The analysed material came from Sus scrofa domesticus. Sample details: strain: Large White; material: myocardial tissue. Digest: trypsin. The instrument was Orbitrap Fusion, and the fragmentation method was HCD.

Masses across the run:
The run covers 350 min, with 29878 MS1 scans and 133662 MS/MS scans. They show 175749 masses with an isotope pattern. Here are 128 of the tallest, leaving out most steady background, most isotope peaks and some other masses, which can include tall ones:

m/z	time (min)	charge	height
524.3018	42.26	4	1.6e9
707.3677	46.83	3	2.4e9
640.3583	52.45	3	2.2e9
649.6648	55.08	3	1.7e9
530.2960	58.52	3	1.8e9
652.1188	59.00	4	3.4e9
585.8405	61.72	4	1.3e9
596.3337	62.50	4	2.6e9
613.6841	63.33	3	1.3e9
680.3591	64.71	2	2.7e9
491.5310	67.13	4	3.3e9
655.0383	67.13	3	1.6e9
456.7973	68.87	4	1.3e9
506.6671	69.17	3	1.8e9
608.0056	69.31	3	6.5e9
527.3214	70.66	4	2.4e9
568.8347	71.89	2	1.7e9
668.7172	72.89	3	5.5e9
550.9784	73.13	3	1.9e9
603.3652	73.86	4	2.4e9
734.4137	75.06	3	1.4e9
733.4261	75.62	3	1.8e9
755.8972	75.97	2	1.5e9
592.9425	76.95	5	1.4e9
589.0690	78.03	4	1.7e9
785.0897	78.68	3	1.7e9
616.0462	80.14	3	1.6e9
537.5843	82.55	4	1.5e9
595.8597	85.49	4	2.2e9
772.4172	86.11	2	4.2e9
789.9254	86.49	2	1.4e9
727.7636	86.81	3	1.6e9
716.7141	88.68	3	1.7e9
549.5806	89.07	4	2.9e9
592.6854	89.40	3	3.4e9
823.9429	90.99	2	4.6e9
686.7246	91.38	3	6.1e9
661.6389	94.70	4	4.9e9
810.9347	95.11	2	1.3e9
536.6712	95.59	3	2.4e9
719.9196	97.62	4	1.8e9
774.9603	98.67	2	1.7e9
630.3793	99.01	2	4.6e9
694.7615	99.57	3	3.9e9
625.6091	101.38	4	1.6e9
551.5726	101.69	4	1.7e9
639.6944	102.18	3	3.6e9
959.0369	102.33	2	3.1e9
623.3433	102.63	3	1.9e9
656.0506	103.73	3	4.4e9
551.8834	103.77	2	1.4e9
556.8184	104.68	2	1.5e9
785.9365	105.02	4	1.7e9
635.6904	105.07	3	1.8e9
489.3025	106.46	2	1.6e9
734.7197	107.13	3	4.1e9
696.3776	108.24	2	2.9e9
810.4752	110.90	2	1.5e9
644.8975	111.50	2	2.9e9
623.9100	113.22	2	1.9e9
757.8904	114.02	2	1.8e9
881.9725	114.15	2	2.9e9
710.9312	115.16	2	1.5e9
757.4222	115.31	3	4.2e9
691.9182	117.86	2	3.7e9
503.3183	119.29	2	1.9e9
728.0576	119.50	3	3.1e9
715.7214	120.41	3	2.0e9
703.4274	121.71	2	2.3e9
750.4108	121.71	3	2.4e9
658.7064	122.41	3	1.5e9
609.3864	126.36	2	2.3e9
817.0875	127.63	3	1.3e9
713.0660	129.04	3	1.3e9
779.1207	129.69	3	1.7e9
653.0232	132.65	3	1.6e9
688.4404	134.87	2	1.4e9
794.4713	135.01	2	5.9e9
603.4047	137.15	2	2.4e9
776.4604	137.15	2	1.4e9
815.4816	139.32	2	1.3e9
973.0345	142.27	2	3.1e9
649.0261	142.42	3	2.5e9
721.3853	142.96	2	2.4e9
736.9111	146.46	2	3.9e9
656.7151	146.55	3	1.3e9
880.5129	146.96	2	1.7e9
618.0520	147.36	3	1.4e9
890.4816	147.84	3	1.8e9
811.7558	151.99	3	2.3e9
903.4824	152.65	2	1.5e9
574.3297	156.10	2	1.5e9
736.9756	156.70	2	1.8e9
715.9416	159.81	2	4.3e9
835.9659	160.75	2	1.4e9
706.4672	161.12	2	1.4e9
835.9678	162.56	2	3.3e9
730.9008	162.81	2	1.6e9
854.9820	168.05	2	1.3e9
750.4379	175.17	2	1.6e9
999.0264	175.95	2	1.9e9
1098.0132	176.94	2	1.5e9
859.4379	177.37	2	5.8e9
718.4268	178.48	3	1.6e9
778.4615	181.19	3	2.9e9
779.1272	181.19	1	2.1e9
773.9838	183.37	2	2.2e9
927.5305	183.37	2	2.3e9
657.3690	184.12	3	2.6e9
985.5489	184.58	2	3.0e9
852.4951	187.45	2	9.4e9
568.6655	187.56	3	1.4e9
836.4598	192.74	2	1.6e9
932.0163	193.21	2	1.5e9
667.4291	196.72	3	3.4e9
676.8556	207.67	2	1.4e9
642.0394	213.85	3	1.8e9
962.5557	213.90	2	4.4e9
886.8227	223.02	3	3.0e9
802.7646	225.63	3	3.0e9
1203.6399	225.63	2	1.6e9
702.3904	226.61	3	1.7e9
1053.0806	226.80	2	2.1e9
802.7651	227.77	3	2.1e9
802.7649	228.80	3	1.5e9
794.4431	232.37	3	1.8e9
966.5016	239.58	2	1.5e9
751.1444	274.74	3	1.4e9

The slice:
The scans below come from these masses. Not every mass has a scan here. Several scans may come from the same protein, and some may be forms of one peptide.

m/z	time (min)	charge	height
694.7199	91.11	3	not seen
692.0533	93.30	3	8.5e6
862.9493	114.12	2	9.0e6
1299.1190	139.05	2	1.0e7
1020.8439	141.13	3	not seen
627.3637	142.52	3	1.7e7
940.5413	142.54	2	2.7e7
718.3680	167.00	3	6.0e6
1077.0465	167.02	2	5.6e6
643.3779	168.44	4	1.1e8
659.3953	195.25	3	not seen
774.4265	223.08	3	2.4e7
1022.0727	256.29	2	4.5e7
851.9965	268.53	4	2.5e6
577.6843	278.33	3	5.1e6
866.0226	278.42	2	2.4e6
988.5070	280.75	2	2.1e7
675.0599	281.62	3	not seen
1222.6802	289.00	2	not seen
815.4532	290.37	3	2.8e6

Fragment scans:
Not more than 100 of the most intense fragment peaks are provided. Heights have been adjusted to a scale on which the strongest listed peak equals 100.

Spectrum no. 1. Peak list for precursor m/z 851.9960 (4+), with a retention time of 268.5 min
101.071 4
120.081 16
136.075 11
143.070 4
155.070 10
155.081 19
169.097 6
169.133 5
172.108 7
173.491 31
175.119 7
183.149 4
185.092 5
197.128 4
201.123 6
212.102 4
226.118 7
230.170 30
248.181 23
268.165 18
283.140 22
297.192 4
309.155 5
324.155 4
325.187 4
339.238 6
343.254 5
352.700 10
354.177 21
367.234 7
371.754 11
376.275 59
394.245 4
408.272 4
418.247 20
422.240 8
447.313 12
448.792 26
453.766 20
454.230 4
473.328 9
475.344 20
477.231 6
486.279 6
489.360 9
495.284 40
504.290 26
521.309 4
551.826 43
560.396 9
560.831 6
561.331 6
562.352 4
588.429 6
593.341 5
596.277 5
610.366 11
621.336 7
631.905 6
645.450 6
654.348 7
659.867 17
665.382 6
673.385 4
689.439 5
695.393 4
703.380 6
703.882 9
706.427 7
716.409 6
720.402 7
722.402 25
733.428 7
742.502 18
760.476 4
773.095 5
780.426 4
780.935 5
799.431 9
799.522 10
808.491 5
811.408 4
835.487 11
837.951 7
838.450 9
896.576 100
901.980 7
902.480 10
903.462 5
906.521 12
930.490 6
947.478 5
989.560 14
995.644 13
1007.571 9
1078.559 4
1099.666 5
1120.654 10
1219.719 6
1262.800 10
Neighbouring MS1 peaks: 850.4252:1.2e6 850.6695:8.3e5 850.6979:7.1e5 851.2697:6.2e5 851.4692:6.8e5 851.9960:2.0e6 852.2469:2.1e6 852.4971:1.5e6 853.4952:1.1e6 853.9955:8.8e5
Peptide: (tmt)-GPPPSGIATLVSGIAGGGAPGQAPGIVPGPGLVK(tmt)
Probability correct: 99%
Protein: Dynactin subunit 1 (A0A480VTU5)
Peak identities:
m/z 101.071: imm(Q)
m/z 212.102: int(GPG)
m/z 226.118: int(GAP)
m/z 230.170: cleaved tag
m/z 268.165: int(PGI)
m/z 283.140: int(PGQ)
m/z 309.155: int(PGPG)
m/z 325.187: int(GPGL)
m/z 354.177: int(APGQ)
m/z 367.234: int(PGIV)
m/z 371.754: y5^2
m/z 376.275: y1
m/z 422.240: int(PGPGL)
m/z 448.792: y7^2
m/z 475.344: y2
m/z 521.309: int(PGIVPG)
m/z 588.429: y3
m/z 631.905: y11^2
m/z 645.450: y4
m/z 665.382: b5
m/z 722.402: b6
m/z 742.502: y5
m/z 799.522: y6
m/z 808.491: y15^2
m/z 835.487: b7
m/z 896.576: y7
m/z 906.521: b8
m/z 989.560: b9-18
m/z 995.644: y8
m/z 1007.571: b9
m/z 1120.654: b10
m/z 1219.719: b11
m/z 1262.800: y11

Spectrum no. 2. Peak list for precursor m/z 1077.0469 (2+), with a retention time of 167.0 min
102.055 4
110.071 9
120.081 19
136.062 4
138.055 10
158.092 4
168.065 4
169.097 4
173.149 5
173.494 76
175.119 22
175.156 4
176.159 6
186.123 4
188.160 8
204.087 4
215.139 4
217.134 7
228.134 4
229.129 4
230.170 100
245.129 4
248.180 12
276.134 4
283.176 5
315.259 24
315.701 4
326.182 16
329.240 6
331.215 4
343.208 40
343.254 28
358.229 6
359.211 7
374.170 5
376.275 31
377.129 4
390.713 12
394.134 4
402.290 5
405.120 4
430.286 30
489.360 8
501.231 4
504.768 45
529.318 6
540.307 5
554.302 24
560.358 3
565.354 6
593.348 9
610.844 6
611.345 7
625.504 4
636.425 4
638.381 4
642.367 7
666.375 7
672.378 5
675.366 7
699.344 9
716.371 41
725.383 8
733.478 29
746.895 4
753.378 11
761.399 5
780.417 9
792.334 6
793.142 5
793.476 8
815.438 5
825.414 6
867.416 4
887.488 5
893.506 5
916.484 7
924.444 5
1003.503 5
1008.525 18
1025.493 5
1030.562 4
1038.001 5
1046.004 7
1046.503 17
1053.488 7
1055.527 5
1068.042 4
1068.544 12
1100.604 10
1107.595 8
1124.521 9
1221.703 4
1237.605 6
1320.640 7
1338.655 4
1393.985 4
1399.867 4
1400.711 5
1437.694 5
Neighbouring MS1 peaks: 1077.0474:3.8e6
Peptide: (tmt)-LSYC(cam)GGGEALTVPFEPAR
Probability correct: 99%
Protein: Uncharacterized protein (C4H8orf82, A0A8D1RWT0)
Peak identities:
m/z 102.055: imm(E)
m/z 120.081: imm(F)
m/z 158.092: y1-17
m/z 175.119: y1
m/z 229.129: y2-17
m/z 230.170: cleaved tag
m/z 315.259: a1
m/z 326.182: y3-17
m/z 343.208: y3
m/z 343.254: b1
m/z 374.170: int(PFE)
m/z 402.290: a2
m/z 430.286: b2
m/z 565.354: a3
m/z 593.348: b3
m/z 699.344: y6-17
m/z 716.371: y6
m/z 725.383: a4
m/z 753.378: b4
m/z 815.438: y7
m/z 867.416: b6
m/z 916.484: y8
m/z 924.444: b7
m/z 1025.493: a8
m/z 1053.488: b8
m/z 1068.042: parent-18^2
m/z 1100.604: y10
m/z 1124.521: b9
m/z 1237.605: b10
m/z 1320.640: b11-18
m/z 1338.655: b11
m/z 1400.711: y14

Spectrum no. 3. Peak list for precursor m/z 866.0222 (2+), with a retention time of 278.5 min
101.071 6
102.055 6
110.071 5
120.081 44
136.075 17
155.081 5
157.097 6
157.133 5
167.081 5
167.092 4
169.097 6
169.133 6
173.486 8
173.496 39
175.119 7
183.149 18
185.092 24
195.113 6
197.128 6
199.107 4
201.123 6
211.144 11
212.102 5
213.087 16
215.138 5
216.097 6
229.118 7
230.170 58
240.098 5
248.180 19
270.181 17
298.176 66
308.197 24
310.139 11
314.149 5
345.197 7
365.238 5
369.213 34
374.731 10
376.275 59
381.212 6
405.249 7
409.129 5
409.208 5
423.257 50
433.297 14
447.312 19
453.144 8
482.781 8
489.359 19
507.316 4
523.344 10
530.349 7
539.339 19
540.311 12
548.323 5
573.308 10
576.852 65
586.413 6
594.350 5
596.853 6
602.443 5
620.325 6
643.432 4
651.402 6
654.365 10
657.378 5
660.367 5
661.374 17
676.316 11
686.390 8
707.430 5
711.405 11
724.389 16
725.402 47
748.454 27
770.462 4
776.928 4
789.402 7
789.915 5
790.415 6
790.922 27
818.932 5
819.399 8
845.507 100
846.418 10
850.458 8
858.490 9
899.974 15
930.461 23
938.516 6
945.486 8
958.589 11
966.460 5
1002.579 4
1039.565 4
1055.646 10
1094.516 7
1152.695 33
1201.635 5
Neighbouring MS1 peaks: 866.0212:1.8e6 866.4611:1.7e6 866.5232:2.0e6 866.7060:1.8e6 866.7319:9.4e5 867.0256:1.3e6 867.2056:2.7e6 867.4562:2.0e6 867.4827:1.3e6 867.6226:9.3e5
Peptide: (ac)-AALAPLPPLPPQFK(tmt)
Probability correct: 99%
Protein: Vesicle trafficking 1 (VTA1, A0A8D0P8C3)
Peak identities:
m/z 101.071: imm(Q)
m/z 120.081: imm(F)
m/z 157.097: a2
m/z 167.081: b2-18
m/z 185.092: b2
m/z 230.170: cleaved tag
m/z 270.181: a3
m/z 298.176: b3
m/z 308.197: int(PLP)
m/z 369.213: b4
m/z 376.275: y1
m/z 405.249: int(PLPP)
m/z 523.344: y2
m/z 576.852: y8^2
m/z 651.402: y3
m/z 748.454: y4
m/z 845.507: y5
m/z 958.589: y6
m/z 1055.646: y7
m/z 1152.695: y8

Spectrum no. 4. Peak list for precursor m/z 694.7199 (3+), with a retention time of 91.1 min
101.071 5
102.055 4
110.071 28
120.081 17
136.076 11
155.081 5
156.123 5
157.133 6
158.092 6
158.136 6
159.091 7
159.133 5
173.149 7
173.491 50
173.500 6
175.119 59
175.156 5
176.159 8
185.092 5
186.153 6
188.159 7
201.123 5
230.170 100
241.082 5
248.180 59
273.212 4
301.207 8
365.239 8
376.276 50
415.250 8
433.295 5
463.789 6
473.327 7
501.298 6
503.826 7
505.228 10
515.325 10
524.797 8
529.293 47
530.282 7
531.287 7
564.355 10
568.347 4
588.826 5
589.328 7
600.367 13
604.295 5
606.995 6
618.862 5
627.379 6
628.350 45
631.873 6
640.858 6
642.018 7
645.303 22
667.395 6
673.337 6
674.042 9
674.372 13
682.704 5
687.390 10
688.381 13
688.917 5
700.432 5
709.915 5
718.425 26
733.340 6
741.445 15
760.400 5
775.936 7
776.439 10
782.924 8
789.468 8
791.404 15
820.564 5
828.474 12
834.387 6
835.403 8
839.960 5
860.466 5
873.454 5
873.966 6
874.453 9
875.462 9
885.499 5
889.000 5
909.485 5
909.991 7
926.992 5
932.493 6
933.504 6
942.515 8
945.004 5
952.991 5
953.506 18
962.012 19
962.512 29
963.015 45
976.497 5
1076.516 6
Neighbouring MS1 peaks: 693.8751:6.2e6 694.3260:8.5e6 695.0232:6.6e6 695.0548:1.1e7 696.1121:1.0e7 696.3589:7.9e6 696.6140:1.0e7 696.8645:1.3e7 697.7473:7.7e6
Peptide: (tmt)-C(cam)DVETLEWSK(tmt)K(tmt)
Probability correct: 90%
Protein: Acyl-CoA synthetase short-chain family member 3, mitochondrial (A0A480TKZ3)
Peak identities:
m/z 102.055: imm(E)
m/z 159.091: imm(W)
m/z 230.170: cleaved tag
m/z 376.276: y1
m/z 503.826: y4^2
m/z 505.228: b2
m/z 568.347: y5^2
m/z 604.295: b3
m/z 733.340: b4
m/z 789.468: y9^2
m/z 820.564: y3
m/z 834.387: b5
m/z 1076.516: b7

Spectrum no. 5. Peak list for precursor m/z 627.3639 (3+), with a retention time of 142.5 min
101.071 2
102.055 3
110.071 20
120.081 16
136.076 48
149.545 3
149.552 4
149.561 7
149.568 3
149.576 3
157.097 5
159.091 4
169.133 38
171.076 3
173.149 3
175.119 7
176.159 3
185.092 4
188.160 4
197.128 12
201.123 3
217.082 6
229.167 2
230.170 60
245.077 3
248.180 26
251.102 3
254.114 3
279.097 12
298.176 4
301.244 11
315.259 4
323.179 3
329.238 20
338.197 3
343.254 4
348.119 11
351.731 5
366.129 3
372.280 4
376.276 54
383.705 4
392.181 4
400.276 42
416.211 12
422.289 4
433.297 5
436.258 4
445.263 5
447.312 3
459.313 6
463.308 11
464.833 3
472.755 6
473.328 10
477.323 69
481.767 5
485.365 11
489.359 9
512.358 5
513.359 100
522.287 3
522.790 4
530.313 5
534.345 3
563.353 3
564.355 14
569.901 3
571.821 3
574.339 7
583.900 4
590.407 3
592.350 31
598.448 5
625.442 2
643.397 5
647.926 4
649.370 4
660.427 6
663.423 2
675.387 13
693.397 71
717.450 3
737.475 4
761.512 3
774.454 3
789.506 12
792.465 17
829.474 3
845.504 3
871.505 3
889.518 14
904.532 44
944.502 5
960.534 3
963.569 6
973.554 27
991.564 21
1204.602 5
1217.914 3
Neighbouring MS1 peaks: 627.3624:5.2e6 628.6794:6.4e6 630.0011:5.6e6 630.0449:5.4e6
Peptide: (tmt)-VAIIYDSPVTDTK(tmt)
Probability correct: 99%
Protein: Acyl-CoA synthetase short-chain family member 3, mitochondrial (A0A480TKZ3)
Peak identities:
m/z 136.076: imm(Y)
m/z 157.097: int(SP-28)
m/z 169.133: int(PV-28)
m/z 185.092: int(SP)
m/z 197.128: int(PV)
m/z 201.123: int(VT)
m/z 217.082: int(TD)
m/z 230.170: cleaved tag
m/z 251.102: int(YD-28)
m/z 279.097: int(YD)
m/z 298.176: int(PVT)
m/z 301.244: a1
m/z 329.238: b1
m/z 338.197: y4-18^2
m/z 348.119: int(YDS-18)
m/z 366.129: int(YDS)
m/z 372.280: a2
m/z 376.276: y1
m/z 392.181: int(IYD)
m/z 400.276: b2
m/z 436.258: y6-18^2
m/z 445.263: y6^2
m/z 459.313: y2-18
m/z 477.323: y2
m/z 485.365: a3
m/z 513.359: b3
m/z 574.339: y3-18
m/z 592.350: y3
m/z 675.387: y4-18
m/z 693.397: y4
m/z 761.512: a5
m/z 774.454: y5-18
m/z 789.506: b5
m/z 792.465: y5
m/z 871.505: y6-18
m/z 889.518: y6
m/z 904.532: b6
m/z 963.569: a7
m/z 973.554: b7-18
m/z 991.564: b7

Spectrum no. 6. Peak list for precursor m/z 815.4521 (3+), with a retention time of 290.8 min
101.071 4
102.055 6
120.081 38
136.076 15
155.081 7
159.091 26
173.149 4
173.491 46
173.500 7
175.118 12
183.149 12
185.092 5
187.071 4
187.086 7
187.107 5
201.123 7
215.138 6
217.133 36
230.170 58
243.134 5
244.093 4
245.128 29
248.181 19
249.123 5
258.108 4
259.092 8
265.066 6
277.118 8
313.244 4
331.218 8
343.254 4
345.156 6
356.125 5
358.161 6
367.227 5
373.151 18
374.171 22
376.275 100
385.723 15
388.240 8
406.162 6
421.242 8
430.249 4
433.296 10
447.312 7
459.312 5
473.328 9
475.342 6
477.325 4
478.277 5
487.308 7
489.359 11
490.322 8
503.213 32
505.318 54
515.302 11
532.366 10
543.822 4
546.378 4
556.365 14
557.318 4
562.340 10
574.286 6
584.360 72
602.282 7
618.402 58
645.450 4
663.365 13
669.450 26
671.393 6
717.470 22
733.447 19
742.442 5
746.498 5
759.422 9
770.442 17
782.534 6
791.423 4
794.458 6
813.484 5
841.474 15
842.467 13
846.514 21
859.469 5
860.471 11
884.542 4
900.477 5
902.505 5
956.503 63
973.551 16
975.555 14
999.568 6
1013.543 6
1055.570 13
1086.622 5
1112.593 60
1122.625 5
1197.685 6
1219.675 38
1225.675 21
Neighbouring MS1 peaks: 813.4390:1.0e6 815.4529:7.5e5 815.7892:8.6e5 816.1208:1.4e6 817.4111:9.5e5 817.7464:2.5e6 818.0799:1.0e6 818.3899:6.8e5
Peptide: (tmt)-TGPVWADVGIPFEEVLEK(tmt)
Probability correct: 99%
Protein: Wolframin (A0A4X1SKK0)
Peak identities:
m/z 102.055: imm(E)
m/z 120.081: imm(F)
m/z 155.081: int(GP)
m/z 159.091: imm(W)
m/z 187.071: int(AD)
m/z 215.138: int(LE-28)
m/z 217.133: int(PF-28)
m/z 230.170: cleaved tag
m/z 243.134: int(LE)
m/z 245.128: int(PF)
m/z 249.123: int(FE-28)
m/z 259.092: int(EE)
m/z 277.118: int(FE)
m/z 331.218: b1
m/z 358.161: int(EEV)
m/z 373.151: int(WAD)
m/z 374.171: int(PFE)
m/z 376.275: y1
m/z 388.240: b2
m/z 406.162: int(FEE)
m/z 487.308: y2-18
m/z 503.213: int(PFEE)
m/z 505.318: y2
m/z 556.365: a4
m/z 584.360: b4
m/z 602.282: int(PFEEV)
m/z 618.402: y3
m/z 717.470: y4
m/z 742.442: a5
m/z 770.442: b5
m/z 813.484: a6
m/z 841.474: b6
m/z 846.514: y5
m/z 956.503: b7
m/z 975.555: y6
m/z 1055.570: b8
m/z 1112.593: b9
m/z 1122.625: y7
m/z 1197.685: a10
m/z 1219.675: y8
m/z 1225.675: b10

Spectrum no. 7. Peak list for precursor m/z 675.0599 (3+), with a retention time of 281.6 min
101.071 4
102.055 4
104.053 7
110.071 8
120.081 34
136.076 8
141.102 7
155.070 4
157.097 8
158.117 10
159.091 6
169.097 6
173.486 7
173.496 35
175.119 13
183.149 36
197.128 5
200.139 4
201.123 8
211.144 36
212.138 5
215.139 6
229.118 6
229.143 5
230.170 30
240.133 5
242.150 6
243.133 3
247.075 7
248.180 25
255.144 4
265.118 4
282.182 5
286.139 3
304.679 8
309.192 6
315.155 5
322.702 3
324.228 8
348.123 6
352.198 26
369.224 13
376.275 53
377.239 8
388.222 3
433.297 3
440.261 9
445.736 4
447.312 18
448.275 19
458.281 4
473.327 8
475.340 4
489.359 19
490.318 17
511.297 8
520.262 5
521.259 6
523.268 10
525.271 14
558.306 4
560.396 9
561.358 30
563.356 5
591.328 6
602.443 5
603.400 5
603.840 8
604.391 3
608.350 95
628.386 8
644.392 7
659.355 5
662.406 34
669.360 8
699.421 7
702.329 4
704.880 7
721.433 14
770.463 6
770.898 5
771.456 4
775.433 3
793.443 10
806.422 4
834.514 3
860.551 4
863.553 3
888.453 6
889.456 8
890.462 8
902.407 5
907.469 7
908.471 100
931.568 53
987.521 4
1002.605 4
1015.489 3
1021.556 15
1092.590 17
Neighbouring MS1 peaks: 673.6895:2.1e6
Peptide: (tmt)-FALTMDLAPLLPAAPPR
Probability correct: 99%
Protein: Uncharacterized protein (C4H8orf82, A0A8D1RWT0)
Peak identities:
m/z 104.053: imm(M)
m/z 120.081: imm(F)
m/z 141.102: int(AP-28)
m/z 169.097: int(AP)
m/z 175.119: y1
m/z 183.149: int(PL-28)
m/z 197.128: int(LT-18)
m/z 201.123: int(DL-28)
m/z 211.144: int(PL)
m/z 215.139: int(LT)
m/z 229.118: int(DL)
m/z 230.170: cleaved tag
m/z 240.133: int(PAA)
m/z 247.075: int(MD)
m/z 255.144: y2-17
m/z 282.182: int(LAP)
m/z 304.679: y6^2
m/z 324.228: int(PLL)
m/z 348.123: int(TMD)
m/z 352.198: y3-17
m/z 369.224: y3
m/z 377.239: b1
m/z 440.261: y4
m/z 448.275: b2
m/z 511.297: y5
m/z 561.358: b3
m/z 563.356: int(PLLPAA)
m/z 591.328: y6-17
m/z 608.350: y6
m/z 644.392: b4-18
m/z 662.406: b4
m/z 721.433: y7
m/z 775.433: b5-18
m/z 793.443: b5
m/z 834.514: y8
m/z 890.462: b6-18
m/z 908.471: b6
m/z 931.568: y9
m/z 1002.605: y10
m/z 1021.556: b7
m/z 1092.590: b8

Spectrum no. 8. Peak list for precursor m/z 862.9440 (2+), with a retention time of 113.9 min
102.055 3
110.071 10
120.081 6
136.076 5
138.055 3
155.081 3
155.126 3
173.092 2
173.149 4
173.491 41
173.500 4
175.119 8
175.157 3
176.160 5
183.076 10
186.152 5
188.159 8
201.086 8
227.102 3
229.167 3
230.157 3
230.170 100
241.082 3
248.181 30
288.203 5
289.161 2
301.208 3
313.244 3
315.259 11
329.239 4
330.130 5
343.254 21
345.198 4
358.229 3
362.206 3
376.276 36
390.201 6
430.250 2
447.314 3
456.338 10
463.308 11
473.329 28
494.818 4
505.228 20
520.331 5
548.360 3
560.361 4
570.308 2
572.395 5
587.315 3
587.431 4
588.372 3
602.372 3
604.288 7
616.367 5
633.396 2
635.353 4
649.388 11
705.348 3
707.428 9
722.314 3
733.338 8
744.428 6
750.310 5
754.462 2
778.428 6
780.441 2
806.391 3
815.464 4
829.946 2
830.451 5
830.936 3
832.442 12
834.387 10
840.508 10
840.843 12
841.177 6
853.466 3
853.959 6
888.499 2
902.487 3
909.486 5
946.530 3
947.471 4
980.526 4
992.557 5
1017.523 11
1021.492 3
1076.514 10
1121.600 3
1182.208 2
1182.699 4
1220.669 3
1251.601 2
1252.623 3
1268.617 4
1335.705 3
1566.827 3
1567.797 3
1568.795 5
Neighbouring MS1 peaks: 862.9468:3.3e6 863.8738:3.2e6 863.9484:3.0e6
Against scan 4, the neutral mass is about 357.26 Da lighter. Recurring here: scan 4's b2, b4, b5, b7 and y1. Moved by the same mass: that scan's y3 to 463.308 (y2 here).
Peptide: (tmt)-C(cam)DVETLEWSK(tmt)
Probability correct: 90%
Protein: Acyl-CoA synthetase short-chain family member 3, mitochondrial (A0A480TKZ3)
Peak identities:
m/z 102.055: imm(E)
m/z 230.170: cleaved tag
m/z 362.206: a1
m/z 376.276: y1
m/z 390.201: b1
m/z 463.308: y2
m/z 505.228: b2
m/z 649.388: y3
m/z 705.348: a4
m/z 733.338: b4
m/z 778.428: y4
m/z 806.391: a5
m/z 834.387: b5
m/z 947.471: b6
m/z 992.557: y6
m/z 1076.514: b7
m/z 1121.600: y7
m/z 1220.669: y8
m/z 1335.705: y9
Likely co-fragmented peptide: (tmt)-LIC(cam)QASDFSPK(tmt), 2+, precursor 862.48. Ions: b2 456.338, y2 473.329, y3 560.361, b3 616.367, y4 707.428, b4 744.428, b5 815.464, y6 909.486, y7 980.526, b7 1017.523, y9 1268.617

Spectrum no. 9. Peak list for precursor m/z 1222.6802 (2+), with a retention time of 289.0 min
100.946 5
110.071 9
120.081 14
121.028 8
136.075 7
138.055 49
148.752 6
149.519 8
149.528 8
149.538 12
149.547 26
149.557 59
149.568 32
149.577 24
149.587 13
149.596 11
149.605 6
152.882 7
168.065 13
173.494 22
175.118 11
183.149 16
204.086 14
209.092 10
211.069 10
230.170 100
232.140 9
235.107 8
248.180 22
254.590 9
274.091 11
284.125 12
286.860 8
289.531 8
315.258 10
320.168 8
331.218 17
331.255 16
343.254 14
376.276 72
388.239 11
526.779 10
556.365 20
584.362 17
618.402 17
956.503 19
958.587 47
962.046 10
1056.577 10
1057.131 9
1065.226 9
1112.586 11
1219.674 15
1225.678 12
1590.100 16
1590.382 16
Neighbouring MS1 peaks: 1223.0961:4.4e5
The same neutral mass as scan 6, at another charge, but 2 min earlier. Recurring here: scan 6's b2, b4, b7, b9, b10, y1, y3 and y8.
Peptide: (tmt)-TGPVWADVGIPFEEVLEK(tmt)
Probability correct: 90%
Protein: Wolframin (A0A4X1SKK0)
Peak identities:
m/z 120.081: imm(F)
m/z 230.170: cleaved tag
m/z 331.218: b1
m/z 376.276: y1
m/z 388.239: b2
m/z 556.365: a4
m/z 584.362: b4
m/z 618.402: y3
m/z 956.503: b7
m/z 1112.586: b9
m/z 1219.674: y8
m/z 1225.678: b10

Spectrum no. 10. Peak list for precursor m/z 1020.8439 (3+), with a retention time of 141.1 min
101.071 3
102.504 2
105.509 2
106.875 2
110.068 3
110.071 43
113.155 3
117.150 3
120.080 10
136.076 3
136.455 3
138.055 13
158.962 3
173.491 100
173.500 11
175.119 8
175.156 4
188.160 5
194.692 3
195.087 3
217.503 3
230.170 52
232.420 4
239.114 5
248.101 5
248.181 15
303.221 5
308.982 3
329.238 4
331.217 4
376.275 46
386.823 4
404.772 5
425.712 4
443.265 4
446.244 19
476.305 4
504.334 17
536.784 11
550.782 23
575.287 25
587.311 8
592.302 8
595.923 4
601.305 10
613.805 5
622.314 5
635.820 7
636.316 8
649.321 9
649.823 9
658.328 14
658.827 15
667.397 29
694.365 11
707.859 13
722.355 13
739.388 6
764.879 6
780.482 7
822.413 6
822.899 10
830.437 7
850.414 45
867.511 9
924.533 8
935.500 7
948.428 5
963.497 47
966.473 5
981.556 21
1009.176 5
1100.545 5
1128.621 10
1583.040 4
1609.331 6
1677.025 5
Peptide: not identified

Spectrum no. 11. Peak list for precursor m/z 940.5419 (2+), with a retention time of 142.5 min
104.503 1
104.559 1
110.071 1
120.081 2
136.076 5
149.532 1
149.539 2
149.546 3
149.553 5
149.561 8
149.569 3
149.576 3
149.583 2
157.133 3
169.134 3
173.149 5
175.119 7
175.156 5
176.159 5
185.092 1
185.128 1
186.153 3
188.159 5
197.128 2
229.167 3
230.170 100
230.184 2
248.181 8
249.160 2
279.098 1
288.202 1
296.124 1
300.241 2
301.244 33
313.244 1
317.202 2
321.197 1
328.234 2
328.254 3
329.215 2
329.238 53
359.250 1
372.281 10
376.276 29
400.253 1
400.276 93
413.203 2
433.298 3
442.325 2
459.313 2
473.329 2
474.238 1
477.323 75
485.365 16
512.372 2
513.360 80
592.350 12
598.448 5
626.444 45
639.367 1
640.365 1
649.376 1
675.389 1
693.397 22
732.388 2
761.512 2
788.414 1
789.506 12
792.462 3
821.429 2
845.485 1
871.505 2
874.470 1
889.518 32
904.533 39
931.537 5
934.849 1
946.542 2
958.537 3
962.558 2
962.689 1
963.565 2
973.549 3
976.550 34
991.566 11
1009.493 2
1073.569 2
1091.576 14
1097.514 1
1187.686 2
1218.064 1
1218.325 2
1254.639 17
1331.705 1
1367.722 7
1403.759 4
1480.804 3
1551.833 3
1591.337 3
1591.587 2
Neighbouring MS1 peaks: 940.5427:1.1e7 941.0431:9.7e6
Same neutral mass as scan 5, at another charge and at about the same time. The peaks in common include scan 5's b6, b7, y1, y2, y3, y4, y5 and y6.
Peptide: (tmt)-VAIIYDSPVTDTK(tmt)
Probability correct: 99%
Protein: Acyl-CoA synthetase short-chain family member 3, mitochondrial (A0A480TKZ3)
Peak identities:
m/z 136.076: imm(Y)
m/z 157.133: int(AI-28)
m/z 169.134: int(PV-28)
m/z 185.092: int(SP)
m/z 185.128: int(AI)
m/z 197.128: int(PV)
m/z 230.170: cleaved tag
m/z 279.098: int(YD)
m/z 301.244: a1
m/z 329.238: b1
m/z 359.250: y1-17
m/z 372.281: a2
m/z 376.276: y1
m/z 400.276: b2
m/z 413.203: int(PVTD)
m/z 459.313: y2-18
m/z 477.323: y2
m/z 485.365: a3
m/z 513.360: b3
m/z 592.350: y3
m/z 598.448: a4
m/z 626.444: b4
m/z 675.389: y4-18
m/z 693.397: y4
m/z 732.388: y11-17^2
m/z 761.512: a5
m/z 789.506: b5
m/z 792.462: y5
m/z 871.505: y6-18
m/z 889.518: y6
m/z 904.533: b6
m/z 931.537: parent-18^2
m/z 958.537: y7-18
m/z 963.565: a7
m/z 973.549: b7-18
m/z 976.550: y7
m/z 991.566: b7
m/z 1073.569: y8-18
m/z 1091.576: y8
m/z 1187.686: b9
m/z 1254.639: y9
m/z 1367.722: y10
m/z 1403.759: b11
m/z 1480.804: y11
m/z 1551.833: y12

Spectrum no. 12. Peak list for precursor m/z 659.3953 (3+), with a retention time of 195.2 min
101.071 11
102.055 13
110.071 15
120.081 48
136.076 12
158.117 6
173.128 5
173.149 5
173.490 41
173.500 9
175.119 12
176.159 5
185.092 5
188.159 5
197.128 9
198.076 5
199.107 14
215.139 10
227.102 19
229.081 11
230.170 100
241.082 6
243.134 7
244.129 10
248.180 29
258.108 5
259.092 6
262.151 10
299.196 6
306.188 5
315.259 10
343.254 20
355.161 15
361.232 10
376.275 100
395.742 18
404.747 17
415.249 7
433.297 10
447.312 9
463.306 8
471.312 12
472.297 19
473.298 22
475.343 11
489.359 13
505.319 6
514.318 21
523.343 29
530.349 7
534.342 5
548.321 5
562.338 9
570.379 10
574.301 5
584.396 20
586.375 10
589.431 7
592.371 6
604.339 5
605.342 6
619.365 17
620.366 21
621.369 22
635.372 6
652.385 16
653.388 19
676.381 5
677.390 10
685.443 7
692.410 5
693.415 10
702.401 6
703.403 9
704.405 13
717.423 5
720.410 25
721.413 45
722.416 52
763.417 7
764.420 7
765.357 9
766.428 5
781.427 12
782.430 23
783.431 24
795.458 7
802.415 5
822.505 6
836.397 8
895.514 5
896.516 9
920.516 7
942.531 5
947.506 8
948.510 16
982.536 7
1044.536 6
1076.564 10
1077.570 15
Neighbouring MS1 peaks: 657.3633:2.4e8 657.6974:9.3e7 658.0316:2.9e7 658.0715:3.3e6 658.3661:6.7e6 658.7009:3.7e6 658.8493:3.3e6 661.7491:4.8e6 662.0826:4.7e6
Peptide: (tmt)-IGAIHSLIFGGFASK(tmt)
Probability correct: 99%
Protein: Acyl-CoA synthetase short-chain family member 3, mitochondrial (A0A480TKZ3)
Peak identities:
m/z 110.071: imm(H)
m/z 120.081: imm(F)
m/z 230.170: cleaved tag
m/z 315.259: a1
m/z 343.254: b1
m/z 361.232: b5^2
m/z 376.275: y1
m/z 395.742: b6-18^2
m/z 404.747: b6^2
m/z 463.306: y2
m/z 471.312: b3
m/z 534.342: y3
m/z 584.396: b4
m/z 619.365: y10-18^2
m/z 653.388: parent-18^3
m/z 721.413: y5-17
m/z 795.458: y6
m/z 942.531: y7

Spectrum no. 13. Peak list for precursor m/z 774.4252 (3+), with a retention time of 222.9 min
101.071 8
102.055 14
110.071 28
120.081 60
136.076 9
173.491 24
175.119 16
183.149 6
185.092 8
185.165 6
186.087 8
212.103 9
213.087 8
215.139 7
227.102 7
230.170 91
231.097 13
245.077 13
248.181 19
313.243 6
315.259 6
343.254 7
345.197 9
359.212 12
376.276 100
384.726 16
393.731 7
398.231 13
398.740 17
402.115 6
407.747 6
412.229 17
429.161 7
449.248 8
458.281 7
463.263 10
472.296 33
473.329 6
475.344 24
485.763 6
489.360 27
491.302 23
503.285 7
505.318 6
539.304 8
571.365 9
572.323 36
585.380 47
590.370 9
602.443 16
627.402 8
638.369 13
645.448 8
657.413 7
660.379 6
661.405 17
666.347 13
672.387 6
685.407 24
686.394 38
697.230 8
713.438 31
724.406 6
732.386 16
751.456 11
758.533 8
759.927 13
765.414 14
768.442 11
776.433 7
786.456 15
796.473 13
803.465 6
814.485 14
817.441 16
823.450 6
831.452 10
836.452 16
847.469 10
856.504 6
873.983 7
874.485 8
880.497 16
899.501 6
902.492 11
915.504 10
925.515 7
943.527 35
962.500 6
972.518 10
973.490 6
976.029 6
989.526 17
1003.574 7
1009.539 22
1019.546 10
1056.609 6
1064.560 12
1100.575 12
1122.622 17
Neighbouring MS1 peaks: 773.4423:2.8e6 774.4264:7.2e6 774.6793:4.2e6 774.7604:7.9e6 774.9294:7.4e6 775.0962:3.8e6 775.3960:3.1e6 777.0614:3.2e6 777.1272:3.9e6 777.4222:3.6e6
Peptide: (tmt)-DINITEGQVLEEIVQHVR
Probability correct: 99%
Protein: Acyl-CoA synthetase short-chain family member 3, mitochondrial (A0A480TKZ3)
Peak identities:
m/z 101.071: imm(Q)
m/z 102.055: imm(E)
m/z 110.071: imm(H)
m/z 175.119: y1
m/z 230.170: cleaved tag
m/z 345.197: b1
m/z 458.281: b2
m/z 539.304: y4
m/z 572.323: b3
m/z 638.369: y5
m/z 657.413: a4
m/z 685.407: b4
m/z 751.456: y6
m/z 768.442: b5-18
m/z 786.456: b5
m/z 880.497: y7
m/z 915.504: b6
m/z 972.518: b7
m/z 1009.539: y8
m/z 1100.575: b8
m/z 1122.622: y9
Likely co-fragmented peptide: (tmt)-GPSFNVASPESDFGVLLK(tmt), 3+, precursor 774.76. Ions: y1 376.276, y2 489.360, y3 602.443, b5 732.386, y5 758.533, b6 831.452, b7 902.492, b8 989.526

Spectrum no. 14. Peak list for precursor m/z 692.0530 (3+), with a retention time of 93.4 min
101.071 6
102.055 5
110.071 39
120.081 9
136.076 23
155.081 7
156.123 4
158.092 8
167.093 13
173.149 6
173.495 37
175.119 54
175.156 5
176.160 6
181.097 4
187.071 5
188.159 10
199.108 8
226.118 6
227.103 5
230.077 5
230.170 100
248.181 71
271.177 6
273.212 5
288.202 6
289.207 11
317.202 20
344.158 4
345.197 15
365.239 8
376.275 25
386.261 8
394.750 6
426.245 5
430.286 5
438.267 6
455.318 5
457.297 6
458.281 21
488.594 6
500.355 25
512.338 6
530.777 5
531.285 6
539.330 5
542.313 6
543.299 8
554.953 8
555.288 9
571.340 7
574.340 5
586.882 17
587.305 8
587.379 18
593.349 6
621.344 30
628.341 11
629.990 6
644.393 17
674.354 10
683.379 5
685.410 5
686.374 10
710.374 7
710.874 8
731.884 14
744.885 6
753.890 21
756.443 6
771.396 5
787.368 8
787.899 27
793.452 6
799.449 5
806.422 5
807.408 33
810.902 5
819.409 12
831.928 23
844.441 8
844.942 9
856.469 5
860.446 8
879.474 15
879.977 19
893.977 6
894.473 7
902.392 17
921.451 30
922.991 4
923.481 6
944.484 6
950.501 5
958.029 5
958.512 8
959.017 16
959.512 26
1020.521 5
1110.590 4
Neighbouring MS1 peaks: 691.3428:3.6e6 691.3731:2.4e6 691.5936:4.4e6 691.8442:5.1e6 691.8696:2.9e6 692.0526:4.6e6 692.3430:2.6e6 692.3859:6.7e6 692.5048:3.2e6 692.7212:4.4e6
Peptide: (tmt)-SPEEDDVTK(tmt)DIVLR
Probability correct: 99%
Protein: Wolframin (A0A4X1SKK0)
Peak identities:
m/z 102.055: imm(E)
m/z 158.092: y1-17
m/z 175.119: y1
m/z 230.170: cleaved tag
m/z 271.177: y2-17
m/z 288.202: y2
m/z 289.207: a1
m/z 317.202: b1
m/z 386.261: a2
m/z 500.355: y4
m/z 543.299: b3
m/z 574.340: int(TK(tmt)D)
m/z 586.882: y8^2
m/z 587.379: y8^2 isotope
m/z 644.393: y9^2
m/z 686.374: parent-17^3
m/z 787.368: b5
m/z 787.899: b10^2
m/z 844.441: b11^2
m/z 844.942: b11^2 isotope
m/z 879.474: y13^2
m/z 879.977: y13^2 isotope
m/z 893.977: b12^2
m/z 894.473: b12^2 isotope
m/z 902.392: b6

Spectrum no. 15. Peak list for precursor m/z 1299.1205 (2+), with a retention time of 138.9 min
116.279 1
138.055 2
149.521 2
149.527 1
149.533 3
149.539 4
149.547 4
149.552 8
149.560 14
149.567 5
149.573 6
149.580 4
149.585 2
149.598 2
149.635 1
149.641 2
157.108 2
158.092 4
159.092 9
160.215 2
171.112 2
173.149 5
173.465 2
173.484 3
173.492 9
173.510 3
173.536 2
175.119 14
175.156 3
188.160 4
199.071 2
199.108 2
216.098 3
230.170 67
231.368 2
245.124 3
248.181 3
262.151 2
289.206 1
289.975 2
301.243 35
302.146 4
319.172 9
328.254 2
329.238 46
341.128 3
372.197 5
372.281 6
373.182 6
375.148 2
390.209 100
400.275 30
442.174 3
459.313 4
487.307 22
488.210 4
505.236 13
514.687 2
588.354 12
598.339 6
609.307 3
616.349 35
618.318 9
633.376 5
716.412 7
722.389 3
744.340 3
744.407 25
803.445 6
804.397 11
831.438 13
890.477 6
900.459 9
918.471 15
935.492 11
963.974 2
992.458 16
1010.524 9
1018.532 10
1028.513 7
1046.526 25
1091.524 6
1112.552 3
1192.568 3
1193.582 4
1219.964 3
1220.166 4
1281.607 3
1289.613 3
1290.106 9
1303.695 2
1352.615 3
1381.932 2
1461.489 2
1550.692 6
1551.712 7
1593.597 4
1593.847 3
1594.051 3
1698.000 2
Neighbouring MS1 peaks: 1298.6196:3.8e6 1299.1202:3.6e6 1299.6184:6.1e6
Peptide: no confident match
Several fragments fit a peptide of similar m/z: (tmt)-VASEQSSQPTC(cam)TVGMWIDAGSR, 2+, precursor 1298.62. Ions: y1 175.119, y2 262.151, y3 319.172, y4 390.209, b2 400.275, b3 487.307, y5 505.236, b4 616.349, y6 618.318, b5 744.407, y7 804.397, b6 831.438, b7 918.471, y9 992.458, b8 1046.526, y10 1091.524, y12 1352.615

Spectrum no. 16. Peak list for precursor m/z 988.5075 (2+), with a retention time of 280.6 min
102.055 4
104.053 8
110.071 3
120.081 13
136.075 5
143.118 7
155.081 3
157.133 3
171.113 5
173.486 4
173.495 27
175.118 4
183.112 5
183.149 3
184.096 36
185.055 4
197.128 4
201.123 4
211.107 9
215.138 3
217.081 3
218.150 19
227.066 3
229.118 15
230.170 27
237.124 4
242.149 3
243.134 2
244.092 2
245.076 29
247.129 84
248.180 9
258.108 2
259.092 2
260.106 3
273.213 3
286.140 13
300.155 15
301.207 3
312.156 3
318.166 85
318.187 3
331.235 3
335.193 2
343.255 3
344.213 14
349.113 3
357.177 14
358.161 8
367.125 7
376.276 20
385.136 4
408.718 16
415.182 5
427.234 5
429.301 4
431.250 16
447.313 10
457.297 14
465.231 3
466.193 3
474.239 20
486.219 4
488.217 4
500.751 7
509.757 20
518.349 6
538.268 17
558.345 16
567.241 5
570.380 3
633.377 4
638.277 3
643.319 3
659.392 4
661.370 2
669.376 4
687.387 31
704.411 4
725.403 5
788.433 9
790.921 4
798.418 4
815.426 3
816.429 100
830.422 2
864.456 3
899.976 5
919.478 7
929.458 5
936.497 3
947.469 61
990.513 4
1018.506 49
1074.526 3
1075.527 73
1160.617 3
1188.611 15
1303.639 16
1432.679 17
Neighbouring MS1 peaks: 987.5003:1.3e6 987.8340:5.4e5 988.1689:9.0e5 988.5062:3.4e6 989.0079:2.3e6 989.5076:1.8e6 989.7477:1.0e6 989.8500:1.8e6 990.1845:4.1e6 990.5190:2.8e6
Peptide: no peptide assigned

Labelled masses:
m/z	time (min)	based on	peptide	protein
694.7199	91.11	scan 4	(tmt)-C(cam)DVETLEWSK(tmt)K(tmt)	Acyl-CoA synthetase short-chain family member 3, mitochondrial (A0A480TKZ3)
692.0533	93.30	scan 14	(tmt)-SPEEDDVTK(tmt)DIVLR	Wolframin (A0A4X1SKK0)
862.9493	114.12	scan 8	(tmt)-C(cam)DVETLEWSK(tmt)	Acyl-CoA synthetase short-chain family member 3, mitochondrial (A0A480TKZ3)
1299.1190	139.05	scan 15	unassigned	-
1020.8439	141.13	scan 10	unassigned	-
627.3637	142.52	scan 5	(tmt)-VAIIYDSPVTDTK(tmt)	Acyl-CoA synthetase short-chain family member 3, mitochondrial (A0A480TKZ3)
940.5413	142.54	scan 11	(tmt)-VAIIYDSPVTDTK(tmt)	Acyl-CoA synthetase short-chain family member 3, mitochondrial (A0A480TKZ3)
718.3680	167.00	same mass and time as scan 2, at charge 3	(tmt)-LSYC(cam)GGGEALTVPFEPAR	C4H8orf82
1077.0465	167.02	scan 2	(tmt)-LSYC(cam)GGGEALTVPFEPAR	C4H8orf82
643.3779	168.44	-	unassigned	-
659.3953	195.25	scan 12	(tmt)-IGAIHSLIFGGFASK(tmt)	Acyl-CoA synthetase short-chain family member 3, mitochondrial (A0A480TKZ3)
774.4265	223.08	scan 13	(tmt)-DINITEGQVLEEIVQHVR	Acyl-CoA synthetase short-chain family member 3, mitochondrial (A0A480TKZ3)
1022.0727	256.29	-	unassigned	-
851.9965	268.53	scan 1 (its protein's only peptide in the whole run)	(tmt)-GPPPSGIATLVSGIAGGGAPGQAPGIVPGPGLVK(tmt)	Dynactin subunit 1 (A0A480VTU5) (rests on one peptide)
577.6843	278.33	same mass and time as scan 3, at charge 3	(ac)-AALAPLPPLPPQFK(tmt)	VTA1
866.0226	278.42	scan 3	(ac)-AALAPLPPLPPQFK(tmt)	VTA1
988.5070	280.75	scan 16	unassigned	-
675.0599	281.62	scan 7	(tmt)-FALTMDLAPLLPAAPPR	C4H8orf82
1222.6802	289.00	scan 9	(tmt)-TGPVWADVGIPFEEVLEK(tmt)	Wolframin (A0A4X1SKK0)
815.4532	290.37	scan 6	(tmt)-TGPVWADVGIPFEEVLEK(tmt)	Wolframin (A0A4X1SKK0)

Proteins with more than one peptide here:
- Scans 2 and 7: 2 peptides of Uncharacterized protein (C4H8orf82, A0A8D1RWT0). These scans cover residues 144-161 and 217-233 of its 233 residues.
- Scans 4, 5, 8, 11, 12 and 13: 5 peptides of Acyl-CoA synthetase short-chain family member 3, mitochondrial (A0A480TKZ3). These scans cover residues 128-140, 190-204, 427-437 and 606-623 of its 686 residues.
- Scans 6, 9 and 14: 2 peptides of Wolframin (A0A4X1SKK0). These scans cover residues 115-132 and 828-841 of its 926 residues.